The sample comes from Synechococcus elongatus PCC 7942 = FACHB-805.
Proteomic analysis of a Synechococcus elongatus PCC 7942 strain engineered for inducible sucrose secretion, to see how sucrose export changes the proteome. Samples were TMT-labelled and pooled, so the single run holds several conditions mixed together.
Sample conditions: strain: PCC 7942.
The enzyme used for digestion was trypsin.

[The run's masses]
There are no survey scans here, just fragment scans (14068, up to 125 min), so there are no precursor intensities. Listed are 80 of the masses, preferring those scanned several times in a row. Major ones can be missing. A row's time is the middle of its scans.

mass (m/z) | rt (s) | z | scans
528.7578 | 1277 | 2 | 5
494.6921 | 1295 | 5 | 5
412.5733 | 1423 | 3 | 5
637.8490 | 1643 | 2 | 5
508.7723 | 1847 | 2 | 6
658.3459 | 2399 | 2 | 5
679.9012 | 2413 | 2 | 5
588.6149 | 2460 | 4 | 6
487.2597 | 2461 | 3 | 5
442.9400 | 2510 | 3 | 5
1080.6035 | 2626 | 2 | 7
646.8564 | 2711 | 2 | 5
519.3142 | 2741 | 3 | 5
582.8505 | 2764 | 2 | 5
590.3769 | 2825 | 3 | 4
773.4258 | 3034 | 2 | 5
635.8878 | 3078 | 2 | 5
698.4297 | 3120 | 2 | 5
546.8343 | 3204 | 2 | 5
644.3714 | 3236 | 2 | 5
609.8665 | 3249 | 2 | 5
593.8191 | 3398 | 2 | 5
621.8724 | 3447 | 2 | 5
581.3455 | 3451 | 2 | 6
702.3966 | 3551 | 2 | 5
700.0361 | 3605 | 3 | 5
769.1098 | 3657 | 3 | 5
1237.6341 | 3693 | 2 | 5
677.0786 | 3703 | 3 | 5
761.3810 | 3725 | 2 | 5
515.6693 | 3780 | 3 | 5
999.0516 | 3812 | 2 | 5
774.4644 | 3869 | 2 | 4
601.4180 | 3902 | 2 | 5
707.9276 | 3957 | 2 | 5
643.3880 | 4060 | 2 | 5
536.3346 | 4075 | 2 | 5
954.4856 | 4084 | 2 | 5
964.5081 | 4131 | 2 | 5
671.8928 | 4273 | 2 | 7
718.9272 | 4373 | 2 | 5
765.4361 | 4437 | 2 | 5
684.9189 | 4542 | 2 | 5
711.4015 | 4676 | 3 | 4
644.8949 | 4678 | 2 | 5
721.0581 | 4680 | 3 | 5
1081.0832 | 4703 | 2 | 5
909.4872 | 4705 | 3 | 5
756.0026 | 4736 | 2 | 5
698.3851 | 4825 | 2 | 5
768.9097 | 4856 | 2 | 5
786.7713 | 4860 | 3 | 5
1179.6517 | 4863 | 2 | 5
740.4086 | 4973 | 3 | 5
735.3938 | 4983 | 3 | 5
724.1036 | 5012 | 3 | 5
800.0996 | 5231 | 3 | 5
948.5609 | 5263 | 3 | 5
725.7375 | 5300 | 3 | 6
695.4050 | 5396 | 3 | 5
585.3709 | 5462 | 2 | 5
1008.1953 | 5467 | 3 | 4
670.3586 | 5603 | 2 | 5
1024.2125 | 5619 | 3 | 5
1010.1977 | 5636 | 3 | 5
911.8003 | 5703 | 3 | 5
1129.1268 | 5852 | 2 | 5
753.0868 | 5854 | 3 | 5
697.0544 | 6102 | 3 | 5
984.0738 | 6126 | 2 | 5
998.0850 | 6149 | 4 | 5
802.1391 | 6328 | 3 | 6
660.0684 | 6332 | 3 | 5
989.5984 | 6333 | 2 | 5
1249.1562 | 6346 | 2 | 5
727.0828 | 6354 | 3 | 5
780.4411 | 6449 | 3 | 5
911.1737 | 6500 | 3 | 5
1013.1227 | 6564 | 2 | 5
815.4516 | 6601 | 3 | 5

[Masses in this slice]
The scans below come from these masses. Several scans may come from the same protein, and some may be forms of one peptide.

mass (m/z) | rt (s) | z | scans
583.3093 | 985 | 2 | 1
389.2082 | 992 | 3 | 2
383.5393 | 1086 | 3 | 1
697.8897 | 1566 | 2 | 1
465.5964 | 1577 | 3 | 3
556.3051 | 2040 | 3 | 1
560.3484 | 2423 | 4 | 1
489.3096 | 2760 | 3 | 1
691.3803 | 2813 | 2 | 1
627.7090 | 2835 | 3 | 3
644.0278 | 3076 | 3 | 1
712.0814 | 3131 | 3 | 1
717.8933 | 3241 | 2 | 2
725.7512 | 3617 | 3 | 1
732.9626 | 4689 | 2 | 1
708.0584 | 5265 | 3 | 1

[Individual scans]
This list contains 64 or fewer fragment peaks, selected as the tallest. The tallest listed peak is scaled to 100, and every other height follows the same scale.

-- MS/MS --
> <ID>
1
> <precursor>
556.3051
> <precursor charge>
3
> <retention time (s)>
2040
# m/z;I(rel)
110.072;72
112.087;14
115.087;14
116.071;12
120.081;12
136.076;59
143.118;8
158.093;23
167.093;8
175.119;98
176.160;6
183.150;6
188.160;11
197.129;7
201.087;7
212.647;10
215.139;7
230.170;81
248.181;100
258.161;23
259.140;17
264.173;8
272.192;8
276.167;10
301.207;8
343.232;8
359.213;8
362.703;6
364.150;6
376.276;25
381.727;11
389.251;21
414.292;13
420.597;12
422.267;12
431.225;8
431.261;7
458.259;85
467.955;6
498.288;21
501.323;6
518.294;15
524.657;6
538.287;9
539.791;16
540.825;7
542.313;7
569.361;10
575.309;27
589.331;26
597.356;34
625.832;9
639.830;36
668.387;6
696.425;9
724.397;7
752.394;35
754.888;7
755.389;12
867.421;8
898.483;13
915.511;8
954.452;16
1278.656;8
Ions assigned: y1 +R = 175.119, y2 +T = 276.167, y3 +I = 389.251, y4 +E = 518.294, y5 +A = 589.331, y6 +Y = 752.394, y7 +D = 867.421, y8 +S = 954.452, b1 +[TMT6plex]-E = 359.213, b2 2+ +R = 258.161, b6 = 915.511, b6 2+ = 458.259, b7 2+ +Y = 539.791, b8 2+ +A = 575.309, b9 +E = 1278.656, b9 2+ = 639.830, y1-NH3 = 158.093, y2-NH3 = 259.140, b2-NH3 = 498.288, b3-NH3 = 597.356, b4-NH3 = 696.425, b6-NH3 = 898.483, internal IT-H2O = 197.129, internal AE = 201.087, internal IT = 215.139, internal YAE = 364.150, R-NH3 immonium = 112.087, Y immonium = 136.076, tag ion = 230.170
Likeliest peptide: [TMT6plex]-ERVVSDYAEITR
Match confidence: 99%
Source protein: Large ribosomal subunit protein uL2 (rplB, Q31L10)

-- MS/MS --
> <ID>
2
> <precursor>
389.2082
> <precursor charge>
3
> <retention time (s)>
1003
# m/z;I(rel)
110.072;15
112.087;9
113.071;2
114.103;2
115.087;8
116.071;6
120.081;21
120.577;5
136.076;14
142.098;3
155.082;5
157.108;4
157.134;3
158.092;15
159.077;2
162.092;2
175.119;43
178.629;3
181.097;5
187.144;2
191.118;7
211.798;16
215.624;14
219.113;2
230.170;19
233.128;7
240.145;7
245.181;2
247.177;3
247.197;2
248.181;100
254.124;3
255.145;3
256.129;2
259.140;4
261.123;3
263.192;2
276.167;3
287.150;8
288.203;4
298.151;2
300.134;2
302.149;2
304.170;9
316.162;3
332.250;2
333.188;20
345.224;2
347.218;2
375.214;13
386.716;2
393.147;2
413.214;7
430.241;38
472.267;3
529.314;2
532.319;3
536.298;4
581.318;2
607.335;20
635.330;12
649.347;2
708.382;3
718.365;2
Ions assigned: y1 +R = 175.119, y2 +T = 276.167, y3 +G = 333.188, y4 +P = 430.241, y4 2+ = 215.624, b2 +AF = 219.113, b3 +R = 375.214, b4 +P = 472.267, b5 +Y = 635.330, y1-H2O = 157.108, y1-NH3 = 158.092, y2-NH3 = 259.140, y3-NH3 = 316.162, y4-NH3 = 413.214, b6-H2O = 718.365, a2 = 191.118, a3 = 347.218, a5 = 607.335, internal PG = 155.082, internal GT = 159.077, internal PY-CO = 233.128, internal TPG = 256.129, internal PY = 261.123, R-NH3 immonium = 112.087, F immonium = 120.081, Y immonium = 136.076
Likeliest peptide: AFRPYTPGTR
Match confidence: 99%
Source protein: Large ribosomal subunit protein uL2 (rplB, Q31L10)

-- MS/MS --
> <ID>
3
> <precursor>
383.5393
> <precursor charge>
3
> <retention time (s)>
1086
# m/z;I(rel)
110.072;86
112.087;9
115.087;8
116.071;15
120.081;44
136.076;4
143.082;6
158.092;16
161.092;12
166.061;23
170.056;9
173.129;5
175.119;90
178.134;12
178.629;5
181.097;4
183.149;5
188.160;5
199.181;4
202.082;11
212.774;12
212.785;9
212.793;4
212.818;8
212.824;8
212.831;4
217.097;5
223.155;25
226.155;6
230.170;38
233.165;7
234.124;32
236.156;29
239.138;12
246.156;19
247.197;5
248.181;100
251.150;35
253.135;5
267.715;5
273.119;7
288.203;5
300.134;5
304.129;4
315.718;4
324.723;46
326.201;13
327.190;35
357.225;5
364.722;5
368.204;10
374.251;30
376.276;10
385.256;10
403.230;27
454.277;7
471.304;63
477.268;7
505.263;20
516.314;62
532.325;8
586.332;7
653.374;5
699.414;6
Ions assigned: nothing assigned
Likeliest peptide: unknown

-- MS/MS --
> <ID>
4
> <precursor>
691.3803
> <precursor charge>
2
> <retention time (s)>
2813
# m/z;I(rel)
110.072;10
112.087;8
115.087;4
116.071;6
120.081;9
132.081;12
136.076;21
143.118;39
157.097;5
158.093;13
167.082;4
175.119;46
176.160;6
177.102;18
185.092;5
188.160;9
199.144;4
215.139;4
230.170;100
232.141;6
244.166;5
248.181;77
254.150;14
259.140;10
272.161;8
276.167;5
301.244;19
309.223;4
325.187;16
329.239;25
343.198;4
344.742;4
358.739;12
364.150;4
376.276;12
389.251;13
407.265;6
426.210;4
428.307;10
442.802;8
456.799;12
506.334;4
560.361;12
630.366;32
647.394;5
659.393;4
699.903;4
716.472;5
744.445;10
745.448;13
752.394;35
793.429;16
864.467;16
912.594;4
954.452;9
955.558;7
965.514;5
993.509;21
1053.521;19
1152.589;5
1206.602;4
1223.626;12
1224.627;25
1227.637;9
Relative to scan 1, this peptide measures about 285.15 Da lighter. Shared peaks include that scan's y1, y2, y3, y6 and y8. Shifted by that mass: scan 1's b6 to 630.366 (b4 here), b9 to 993.509 (b7 here).
Ions assigned: y1 +R = 175.119, y2 +T = 276.167, y3 +I = 389.251, y6 +YAE = 752.394, y8 +SD = 954.452, y9 +V = 1053.521, b1 +[TMT6plex]-V = 329.239, b2 +V = 428.307, b4 +SD = 630.366, b5 +Y = 793.429, b6 +A = 864.467, b7 +E = 993.509, y1-NH3 = 158.093, y2-NH3 = 259.140, a1 = 301.244, a7 = 965.514, internal YAE = 364.150, R-NH3 immonium = 112.087, Y immonium = 136.076, tag ion = 230.170
Likeliest peptide: [TMT6plex]-VVSDYAEITR
Match confidence: 99%
Source protein: Large ribosomal subunit protein uL2 (rplB, Q31L10)

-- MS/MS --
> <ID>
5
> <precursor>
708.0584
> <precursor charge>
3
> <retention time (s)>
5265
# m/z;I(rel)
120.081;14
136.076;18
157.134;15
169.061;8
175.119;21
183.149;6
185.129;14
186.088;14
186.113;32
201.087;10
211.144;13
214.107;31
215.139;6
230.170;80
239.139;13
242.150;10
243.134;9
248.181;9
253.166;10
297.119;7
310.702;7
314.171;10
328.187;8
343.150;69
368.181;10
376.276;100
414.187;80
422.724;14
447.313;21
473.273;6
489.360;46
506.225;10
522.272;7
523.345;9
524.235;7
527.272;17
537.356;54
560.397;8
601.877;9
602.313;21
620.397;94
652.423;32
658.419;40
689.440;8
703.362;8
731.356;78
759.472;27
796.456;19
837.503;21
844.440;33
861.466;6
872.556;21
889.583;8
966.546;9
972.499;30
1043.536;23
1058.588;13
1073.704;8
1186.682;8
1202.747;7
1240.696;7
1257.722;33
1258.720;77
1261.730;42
Ions assigned: y1 +K[TMT6plex] = 376.276, y2 +L = 489.360, y3 +Y = 652.423, y5 +GQ = 837.503, y6 +E = 966.546, b2 +[TMT6plex]-GW = 473.273, b3 +E = 602.313, b4 +E = 731.356, b5 +L = 844.440, b6 +Q = 972.499, b7 +A = 1043.536, a4 = 703.362, internal ALE = 314.171, Y immonium = 136.076, tag ion = 230.170
Likeliest peptide: [TMT6plex]-GWEELQALEGQYLK[TMT6plex]
Match confidence: 99%
Source protein: Probable anion transporting ATPase (Synpcc7942_2085, Q31LF4)

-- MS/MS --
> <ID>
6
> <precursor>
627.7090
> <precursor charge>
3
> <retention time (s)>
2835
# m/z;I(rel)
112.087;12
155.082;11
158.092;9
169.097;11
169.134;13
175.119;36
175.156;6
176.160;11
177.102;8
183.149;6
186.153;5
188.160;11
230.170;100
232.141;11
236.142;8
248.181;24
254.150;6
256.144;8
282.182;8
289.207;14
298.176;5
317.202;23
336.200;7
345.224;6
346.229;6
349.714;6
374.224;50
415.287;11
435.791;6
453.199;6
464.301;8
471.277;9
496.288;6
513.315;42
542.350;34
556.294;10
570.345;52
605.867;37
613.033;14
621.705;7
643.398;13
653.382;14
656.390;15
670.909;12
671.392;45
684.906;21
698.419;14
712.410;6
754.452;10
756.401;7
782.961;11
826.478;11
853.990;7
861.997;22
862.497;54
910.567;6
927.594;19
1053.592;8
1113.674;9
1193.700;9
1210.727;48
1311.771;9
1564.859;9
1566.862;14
Ions assigned: y1 +R = 175.119, y2 +G = 232.141, y3 +L = 345.224, y5 +PA = 513.315, y6 2+ +K[TMT6plex] = 435.791, y7 +G = 927.594, y7 2+ = 464.301, y8 +W = 1113.674, y9 +P = 1210.727, y9 2+ = 605.867, y10 +T = 1311.771, y10 2+ = 656.390, y12 2+ +PV = 754.452, y13 2+ +G = 782.961, b1 +[TMT6plex]-S = 317.202, b2 +G = 374.224, b3 +P = 471.277, b4 +V = 570.345, b5 +T = 671.392, b9 2+ = 684.906, y1-NH3 = 158.092, y5-NH3 = 496.288, y7-NH3 = 910.567, y9-NH3 = 1193.700, b5-H2O = 653.382, a1 = 289.207, a2 = 346.229, a4 = 542.350, a5 = 643.398, p-H2O 3+ = 621.705, internal GP = 155.082, internal PA = 169.097, internal GPV = 254.150, internal PAL = 282.182, internal PVT = 298.176, internal GK[TMT6plex] = 415.287, internal PWGK[TMT6plex] = 698.419, R-NH3 immonium = 112.087, tag ion = 230.170
Likeliest peptide: [TMT6plex]-SGPVTPWGK[TMT6plex]PALGR
Match confidence: 99%
Source protein: Large ribosomal subunit protein uL2 (rplB, Q31L10)

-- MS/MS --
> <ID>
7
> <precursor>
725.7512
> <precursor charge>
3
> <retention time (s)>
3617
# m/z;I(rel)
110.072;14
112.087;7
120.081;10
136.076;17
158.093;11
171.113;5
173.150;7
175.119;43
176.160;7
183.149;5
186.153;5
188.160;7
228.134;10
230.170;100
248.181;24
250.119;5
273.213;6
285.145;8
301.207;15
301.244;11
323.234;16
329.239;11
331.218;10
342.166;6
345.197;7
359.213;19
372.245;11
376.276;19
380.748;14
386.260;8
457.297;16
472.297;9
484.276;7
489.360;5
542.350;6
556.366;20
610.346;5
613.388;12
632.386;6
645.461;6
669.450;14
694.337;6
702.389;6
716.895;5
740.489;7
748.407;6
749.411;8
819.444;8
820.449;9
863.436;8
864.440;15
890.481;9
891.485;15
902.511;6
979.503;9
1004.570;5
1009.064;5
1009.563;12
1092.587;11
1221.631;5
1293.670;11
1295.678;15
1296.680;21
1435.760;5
Ions assigned: y1 +R = 175.119, y3 +LK[TMT6plex] = 645.461, y3 2+ = 323.234, y4 2+ +D = 380.748, y9 2+ = 610.346, y11 +SE = 1435.760, b1 +[TMT6plex]-V = 329.239, b2 +G = 386.260, b3 +A = 457.297, b4 +V = 556.366, b5 +L = 669.450, b6 +A = 740.489, y1-NH3 = 158.093, a1 = 301.244, internal GAV = 228.134, R-NH3 immonium = 112.087, tag ion = 230.170
Likeliest peptide: [TMT6plex]-VGAVLASESSGLDDLK[TMT6plex]R
Match confidence: 99%
Source protein: Probable anion transporting ATPase (Synpcc7942_2085, Q31LF4)
Probable second peptide in the scan: [TMT6plex]-ELFEAAIANSR (2+, m/z 725.40): b2 = 472.297, y7 = 702.389, b4 = 748.407, b5 = 819.444, b6 = 890.481

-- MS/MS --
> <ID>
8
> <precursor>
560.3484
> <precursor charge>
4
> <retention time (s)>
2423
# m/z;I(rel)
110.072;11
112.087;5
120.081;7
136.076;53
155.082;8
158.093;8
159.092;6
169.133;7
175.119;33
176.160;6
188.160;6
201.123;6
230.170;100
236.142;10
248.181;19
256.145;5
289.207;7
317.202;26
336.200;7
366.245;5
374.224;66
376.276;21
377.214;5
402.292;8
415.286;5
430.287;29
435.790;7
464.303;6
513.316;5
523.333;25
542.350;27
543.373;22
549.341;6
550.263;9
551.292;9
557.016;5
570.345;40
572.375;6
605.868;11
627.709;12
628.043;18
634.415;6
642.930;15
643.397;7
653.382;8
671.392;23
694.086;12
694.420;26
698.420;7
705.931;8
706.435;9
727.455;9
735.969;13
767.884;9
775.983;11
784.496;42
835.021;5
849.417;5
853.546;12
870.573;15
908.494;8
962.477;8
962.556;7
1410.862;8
Against scan 6, this peptide measures about 357.26 Da heavier. Recurring here: that scan's b1, b2, b4 and b5. Moved by the same mass, divided by the ion's charge: that scan's y5 to 870.573 (y6 here), y7 2+ to 642.930 (y8 2+ here), y9 2+ to 784.496 (y10 2+ here), y10 2+ to 835.021 (y11 2+ here).
Ions assigned: y1 +K[TMT6plex] = 376.276, y6 = 870.573, y6 2+ = 435.790, y8 2+ +GK[TMT6plex] = 642.930, y9 2+ +W = 735.969, y10 2+ +P = 784.496, y10 3+ = 523.333, y11 2+ +T = 835.021, y11 3+ = 557.016, b1 +[TMT6plex]-S = 317.202, b2 +G = 374.224, b4 +PV = 570.345, b5 +T = 671.392, y3-NH3 = 572.375, y6-NH3 = 853.546, y8-NH3 2+ = 634.415, y9-NH3 2+ = 727.455, y10-NH3 2+ = 775.983, b5-H2O = 653.382, a1 = 289.207, a4 = 542.350, a5 = 643.397, internal PWGK[TMT6plex] = 698.420, R-NH3 immonium = 112.087, W immonium = 159.092, tag ion = 230.170
Likeliest peptide: [TMT6plex]-SGPVTPWGK[TMT6plex]PALGRK[TMT6plex]
Match confidence: 99%
Source protein: Large ribosomal subunit protein uL2 (rplB, Q31L10)

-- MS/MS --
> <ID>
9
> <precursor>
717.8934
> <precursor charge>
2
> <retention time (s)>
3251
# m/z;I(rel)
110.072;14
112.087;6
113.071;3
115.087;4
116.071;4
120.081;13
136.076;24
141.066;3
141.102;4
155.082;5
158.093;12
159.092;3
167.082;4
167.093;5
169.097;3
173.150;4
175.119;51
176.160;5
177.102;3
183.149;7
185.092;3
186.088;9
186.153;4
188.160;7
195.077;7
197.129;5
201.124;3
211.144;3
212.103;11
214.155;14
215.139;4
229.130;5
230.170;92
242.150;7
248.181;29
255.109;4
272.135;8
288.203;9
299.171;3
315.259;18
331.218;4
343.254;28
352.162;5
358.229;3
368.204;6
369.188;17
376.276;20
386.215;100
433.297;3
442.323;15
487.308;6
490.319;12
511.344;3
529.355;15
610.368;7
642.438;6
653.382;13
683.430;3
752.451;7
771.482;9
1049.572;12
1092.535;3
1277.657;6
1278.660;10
Ions assigned: y1 +R = 175.119, y3 +PN = 386.215, y9 = 1092.535, b1 +[TMT6plex]-I = 343.254, b2 +V = 442.323, b3 +S = 529.355, b4 +I = 642.438, b5 +E = 771.482, b7 +YD = 1049.572, y1-NH3 = 158.093, y2-NH3 = 272.135, y3-H2O = 368.204, y3-NH3 = 369.188, b3-H2O = 511.344, a1 = 315.259, internal SI = 201.124, internal PN = 212.103, R-NH3 immonium = 112.087, Y immonium = 136.076, tag ion = 230.170
Likeliest peptide: [TMT6plex]-IVSIEYDPNR
Match confidence: 99%
Source protein: Large ribosomal subunit protein uL2 (rplB, Q31L10)

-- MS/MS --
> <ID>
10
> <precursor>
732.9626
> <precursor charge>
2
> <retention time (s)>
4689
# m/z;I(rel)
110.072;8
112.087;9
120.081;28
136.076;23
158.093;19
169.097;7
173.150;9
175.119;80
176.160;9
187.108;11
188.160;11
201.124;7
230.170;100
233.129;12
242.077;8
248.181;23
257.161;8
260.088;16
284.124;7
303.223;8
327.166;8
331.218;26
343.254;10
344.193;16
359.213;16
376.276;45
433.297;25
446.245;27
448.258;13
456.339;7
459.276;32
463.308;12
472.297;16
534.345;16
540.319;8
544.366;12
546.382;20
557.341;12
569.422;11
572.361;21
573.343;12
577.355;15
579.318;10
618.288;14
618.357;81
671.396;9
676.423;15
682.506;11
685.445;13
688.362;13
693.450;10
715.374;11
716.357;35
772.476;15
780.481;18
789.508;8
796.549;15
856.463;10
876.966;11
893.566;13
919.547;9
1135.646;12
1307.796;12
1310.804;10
Ions assigned: y1 +K[TMT6plex] = 376.276, y2 +G = 433.297, y3 +L = 546.382, y4 +F = 693.450, y5 +S = 780.481, y6 +L = 893.566, b1 +[TMT6plex]-T = 331.218, b2 +Q = 459.276, b3 +I = 572.361, b4 +L = 685.445, b5 +S = 772.476, b6 +F = 919.547, y4-NH3 = 676.423, a1 = 303.223, a3 = 544.366, F immonium = 120.081, tag ion = 230.170
Likeliest peptide: [TMT6plex]-TQILSFLGK[TMT6plex]
Match confidence: 99%
Source protein: Probable anion transporting ATPase (Synpcc7942_2085, Q31LF4)

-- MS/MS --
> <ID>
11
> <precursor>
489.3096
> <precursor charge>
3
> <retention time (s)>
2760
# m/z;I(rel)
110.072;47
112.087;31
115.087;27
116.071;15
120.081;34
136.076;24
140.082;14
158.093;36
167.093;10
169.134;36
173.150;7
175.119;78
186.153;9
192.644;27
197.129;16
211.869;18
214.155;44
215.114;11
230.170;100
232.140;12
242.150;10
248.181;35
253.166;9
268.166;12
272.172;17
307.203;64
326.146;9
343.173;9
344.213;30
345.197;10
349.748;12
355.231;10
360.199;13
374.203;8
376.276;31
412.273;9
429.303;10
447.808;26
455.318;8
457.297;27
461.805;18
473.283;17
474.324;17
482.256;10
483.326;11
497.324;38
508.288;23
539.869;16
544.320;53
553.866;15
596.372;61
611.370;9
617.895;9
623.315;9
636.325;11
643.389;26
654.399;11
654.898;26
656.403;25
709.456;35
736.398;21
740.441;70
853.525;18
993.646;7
Ions assigned: y1 +R = 175.119, y2 +G = 232.140, y3 +Q = 360.199, y4 +L = 473.283, y5 +A = 544.320, y6 +V = 643.389, y7 +P = 740.441, y8 +L = 853.525, b1 +[TMT6plex]-N = 344.213, b2 +L = 457.297, b3 2+ +R = 307.203, b5 2+ +LP = 412.273, b6 2+ +V = 461.805, b7 +A = 993.646, b7 2+ = 497.324, b8 2+ +L = 553.866, b9 2+ +Q = 617.895, y1-NH3 = 158.093, y2-NH3 = 215.114, y3-NH3 = 343.173, b3-NH3 = 596.372, b4-NH3 = 709.456, b4-NH3 2+ = 355.231, a2 = 429.303, internal PV-CO = 169.134, internal PV = 197.129, internal LQ-CO = 214.155, internal LQ = 242.150, internal PVA = 268.166, R-NH3 immonium = 112.087, tag ion = 230.170
Likeliest peptide: [TMT6plex]-NLRLPVALQGR
Match confidence: 99%
Source protein: Probable anion transporting ATPase (Synpcc7942_2085, Q31LF4)

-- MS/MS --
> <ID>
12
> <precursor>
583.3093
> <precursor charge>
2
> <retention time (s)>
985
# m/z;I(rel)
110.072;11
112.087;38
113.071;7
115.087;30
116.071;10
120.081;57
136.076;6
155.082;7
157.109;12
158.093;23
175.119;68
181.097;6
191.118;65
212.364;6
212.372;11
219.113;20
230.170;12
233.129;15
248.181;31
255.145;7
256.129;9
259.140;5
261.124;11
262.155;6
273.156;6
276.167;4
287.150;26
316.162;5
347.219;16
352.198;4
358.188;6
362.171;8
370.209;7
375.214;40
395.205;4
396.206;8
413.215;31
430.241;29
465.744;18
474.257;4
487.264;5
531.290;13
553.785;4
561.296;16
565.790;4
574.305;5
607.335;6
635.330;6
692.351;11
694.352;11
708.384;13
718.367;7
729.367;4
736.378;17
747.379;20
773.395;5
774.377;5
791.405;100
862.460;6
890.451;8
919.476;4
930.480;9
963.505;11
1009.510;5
The same neutral mass as scan 2, in a different charge state and at about the same time. Shared peaks include that scan's b2, b3, b5, y1, y2 and y4.
Ions assigned: y1 +R = 175.119, y2 +T = 276.167, y4 +PG = 430.241, y5 +T = 531.290, y6 +Y = 694.352, y7 +P = 791.405, y7 2+ = 396.206, y8 2+ +R = 474.257, b2 +AF = 219.113, b3 +R = 375.214, b5 +PY = 635.330, b6 +T = 736.378, b8 +PG = 890.451, y1-H2O = 157.109, y1-NH3 = 158.093, y2-NH3 = 259.140, y3-NH3 = 316.162, y4-NH3 = 413.215, y7-H2O = 773.395, y7-NH3 = 774.377, y8-NH3 = 930.480, y8-NH3 2+ = 465.744, b3-NH3 = 358.188, b6-H2O = 718.367, a2 = 191.118, a3 = 347.219, a5 = 607.335, a6 = 708.384, a8 = 862.460, p-H2O 2+ = 574.305, internal PG = 155.082, internal PY-CO = 233.129, internal TPG = 256.129, internal PY = 261.124, internal PYT = 362.171, R-NH3 immonium = 112.087, F immonium = 120.081, Y immonium = 136.076
Likeliest peptide: AFRPYTPGTR
Match confidence: 99%
Source protein: Large ribosomal subunit protein uL2 (rplB, Q31L10)

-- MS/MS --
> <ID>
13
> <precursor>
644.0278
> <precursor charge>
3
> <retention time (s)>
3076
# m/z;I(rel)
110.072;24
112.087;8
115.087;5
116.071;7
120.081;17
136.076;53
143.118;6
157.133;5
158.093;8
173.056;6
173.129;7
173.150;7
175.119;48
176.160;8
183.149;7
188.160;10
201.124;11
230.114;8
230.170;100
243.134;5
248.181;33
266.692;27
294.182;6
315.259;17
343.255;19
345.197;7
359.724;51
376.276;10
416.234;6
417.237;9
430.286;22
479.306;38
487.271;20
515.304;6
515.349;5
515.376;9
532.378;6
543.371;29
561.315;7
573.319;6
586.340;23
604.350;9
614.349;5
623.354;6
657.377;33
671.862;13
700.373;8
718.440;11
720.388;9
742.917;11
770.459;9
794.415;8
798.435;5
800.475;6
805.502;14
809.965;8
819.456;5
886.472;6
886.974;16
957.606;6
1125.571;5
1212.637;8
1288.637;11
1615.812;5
Ions assigned: y1 +R = 175.119, y2 +K[TMT6plex] = 532.378, y2 2+ = 266.692, y4 +GE = 718.440, y4 2+ = 359.724, y5 2+ +D = 417.237, y7 +YE = 1125.571, y8 +Y = 1288.637, y11 2+ +SLV = 794.415, b1 +[TMT6plex]-I = 343.255, b2 +S = 430.286, b3 +L = 543.371, b5 +VY = 805.502, b8 +YED = 1212.637, y1-NH3 = 158.093, y2-NH3 = 515.349, a1 = 315.259, a3 = 515.376, R-NH3 immonium = 112.087, Y immonium = 136.076, tag ion = 230.170
Likeliest peptide: [TMT6plex]-ISLVYYEDGEK[TMT6plex]R
Match confidence: 99%
Source protein: Large ribosomal subunit protein uL2 (rplB, Q31L10)

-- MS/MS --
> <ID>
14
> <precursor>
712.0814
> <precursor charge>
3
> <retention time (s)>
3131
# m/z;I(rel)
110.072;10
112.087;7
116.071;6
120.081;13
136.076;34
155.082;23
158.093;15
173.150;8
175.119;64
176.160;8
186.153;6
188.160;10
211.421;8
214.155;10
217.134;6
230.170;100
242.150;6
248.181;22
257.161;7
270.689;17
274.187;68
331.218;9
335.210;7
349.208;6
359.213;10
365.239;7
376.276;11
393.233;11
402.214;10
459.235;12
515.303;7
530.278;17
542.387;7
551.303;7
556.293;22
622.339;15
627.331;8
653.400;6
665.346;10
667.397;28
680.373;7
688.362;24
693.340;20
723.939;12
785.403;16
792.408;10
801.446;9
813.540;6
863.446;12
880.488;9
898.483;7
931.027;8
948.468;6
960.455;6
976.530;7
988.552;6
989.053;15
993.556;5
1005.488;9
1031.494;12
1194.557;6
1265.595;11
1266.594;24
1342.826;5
Ions assigned: y1 +R = 175.119, y2 +V = 274.187, y6 = 688.362, y7 +L = 801.446, y10 +ALK[TMT6plex] = 1342.826, b1 +[TMT6plex]-E = 359.213, b3 +GN = 530.278, b4 +Y = 693.340, b5 +V = 792.408, b6 +A = 863.446, b7 +L = 976.530, b8 2+ +K[TMT6plex] = 667.397, b9 2+ +L = 723.939, b13 2+ = 931.027, y1-NH3 = 158.093, y2-NH3 = 257.161, a1 = 331.218, a4 = 665.346, internal ALK[TMT6plex] = 542.387, R-NH3 immonium = 112.087, Y immonium = 136.076, tag ion = 230.170
Likeliest peptide: [TMT6plex]-EGNYVALK[TMT6plex]LPSTEVR
Match confidence: 99%
Source protein: Large ribosomal subunit protein uL2 (rplB, Q31L10)
Probable second peptide in the scan: [TMT6plex]-YASAYYGPFR (2+, m/z 712.36): b3 = 551.303, b4 = 622.339, b5 = 785.403, b6 = 948.468, y8 = 960.455, b7 = 1005.488, y9 = 1031.494

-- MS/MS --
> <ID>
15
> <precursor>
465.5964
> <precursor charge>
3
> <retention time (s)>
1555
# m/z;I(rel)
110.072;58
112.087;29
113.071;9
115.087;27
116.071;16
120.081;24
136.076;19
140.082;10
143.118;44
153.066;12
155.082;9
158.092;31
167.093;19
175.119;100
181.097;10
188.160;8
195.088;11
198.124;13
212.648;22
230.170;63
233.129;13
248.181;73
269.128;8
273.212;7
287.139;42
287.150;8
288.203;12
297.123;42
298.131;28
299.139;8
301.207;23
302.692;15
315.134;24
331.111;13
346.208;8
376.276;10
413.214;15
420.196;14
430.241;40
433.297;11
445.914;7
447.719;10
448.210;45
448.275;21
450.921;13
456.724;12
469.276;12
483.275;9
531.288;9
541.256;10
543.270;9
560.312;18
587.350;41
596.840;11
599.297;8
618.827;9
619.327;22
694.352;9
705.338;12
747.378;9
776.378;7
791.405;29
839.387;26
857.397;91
Against scan 12, this peptide measures about 229.16 Da heavier. Shared peaks include scan 12's y1, y4, y5, y6 and y7. Moved by the same mass: scan 12's b2 to 448.275.
Ions assigned: y1 +R = 175.119, y4 +PGT = 430.241, y5 +T = 531.288, y6 +Y = 694.352, y7 +P = 791.405, b1 +[TMT6plex]-A = 301.207, b2 +F = 448.275, b3 2+ +R = 302.692, b6 2+ +PYT = 483.275, b8 2+ +PG = 560.312, y1-NH3 = 158.092, y4-NH3 = 413.214, b3-NH3 = 587.350, a1 = 273.212, R-NH3 immonium = 112.087, F immonium = 120.081, Y immonium = 136.076, tag ion = 230.170
Likeliest peptide: [TMT6plex]-AFRPYTPGTR
Match confidence: 99%
Source protein: Large ribosomal subunit protein uL2 (rplB, Q31L10)

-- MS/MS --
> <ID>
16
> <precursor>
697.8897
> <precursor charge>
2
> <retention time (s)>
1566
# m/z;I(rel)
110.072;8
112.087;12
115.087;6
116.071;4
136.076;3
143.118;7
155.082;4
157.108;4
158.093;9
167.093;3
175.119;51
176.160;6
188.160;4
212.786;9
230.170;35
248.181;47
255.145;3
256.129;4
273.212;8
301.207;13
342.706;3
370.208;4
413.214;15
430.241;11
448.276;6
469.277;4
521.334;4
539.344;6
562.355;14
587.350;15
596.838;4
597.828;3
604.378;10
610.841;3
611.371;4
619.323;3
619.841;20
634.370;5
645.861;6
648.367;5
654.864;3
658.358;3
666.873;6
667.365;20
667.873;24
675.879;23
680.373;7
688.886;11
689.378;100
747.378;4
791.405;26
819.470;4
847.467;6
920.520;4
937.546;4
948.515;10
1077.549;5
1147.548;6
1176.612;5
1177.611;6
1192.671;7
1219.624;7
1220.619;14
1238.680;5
The same neutral mass as scan 15, in a different charge state and at about the same time. Recurring here: scan 15's b1, b2, y1, y4 and y7.
Ions assigned: y1 +R = 175.119, y4 +PGT = 430.241, y7 +PYT = 791.405, b1 +[TMT6plex]-A = 301.207, b2 +F = 448.276, b3 +R = 604.378, b9 2+ = 610.841, y1-H2O = 157.108, y1-NH3 = 158.093, y4-NH3 = 413.214, y9-NH3 = 1077.549, b3-NH3 = 587.350, b5-NH3 = 847.467, b6-NH3 = 948.515, a1 = 273.212, p-H2O 2+ = 688.886, p-NH3 2+ = 689.378, internal PG = 155.082, internal TPG = 256.129, R-NH3 immonium = 112.087, Y immonium = 136.076, tag ion = 230.170
Likeliest peptide: [TMT6plex]-AFRPYTPGTR
Match confidence: 99%
Source protein: Large ribosomal subunit protein uL2 (rplB, Q31L10)

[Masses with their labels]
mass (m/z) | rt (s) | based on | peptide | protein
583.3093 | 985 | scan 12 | AFRPYTPGTR | rplB
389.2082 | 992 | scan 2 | AFRPYTPGTR | rplB
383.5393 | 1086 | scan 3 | unassigned | -
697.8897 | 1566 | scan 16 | [TMT6plex]-AFRPYTPGTR | rplB
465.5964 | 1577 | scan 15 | [TMT6plex]-AFRPYTPGTR | rplB
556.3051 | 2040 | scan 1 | [TMT6plex]-ERVVSDYAEITR | rplB
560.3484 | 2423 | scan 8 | [TMT6plex]-SGPVTPWGK[TMT6plex]PALGRK[TMT6plex] | rplB
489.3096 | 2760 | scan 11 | [TMT6plex]-NLRLPVALQGR | Probable anion transporting ATPase (Q31LF4)
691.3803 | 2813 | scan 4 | [TMT6plex]-VVSDYAEITR | rplB
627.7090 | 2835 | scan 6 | [TMT6plex]-SGPVTPWGK[TMT6plex]PALGR | rplB
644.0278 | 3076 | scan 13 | [TMT6plex]-ISLVYYEDGEK[TMT6plex]R | rplB
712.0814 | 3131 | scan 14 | [TMT6plex]-EGNYVALK[TMT6plex]LPSTEVR | rplB
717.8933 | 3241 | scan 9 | [TMT6plex]-IVSIEYDPNR | rplB
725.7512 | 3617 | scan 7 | [TMT6plex]-VGAVLASESSGLDDLK[TMT6plex]R | Probable anion transporting ATPase (Q31LF4)
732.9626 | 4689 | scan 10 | [TMT6plex]-TQILSFLGK[TMT6plex] | Probable anion transporting ATPase (Q31LF4)
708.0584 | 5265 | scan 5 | [TMT6plex]-GWEELQALEGQYLK[TMT6plex] | Probable anion transporting ATPase (Q31LF4)

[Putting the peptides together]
- Scans 1, 2, 4, 6, 8, 9, 12, 13, 14, 15 and 16: 8 peptides of Large ribosomal subunit protein uL2 (rplB, Q31L10). These scans cover residues 5-26, 78-87, 91-102, 168-182 and 244-258 of its 287 residues.
- Scans 5, 7, 10 and 11: 4 peptides of Probable anion transporting ATPase (Synpcc7942_2085, Q31LF4). These scans cover residues 2-10, 77-90, 243-259 and 331-341 of its 358 residues.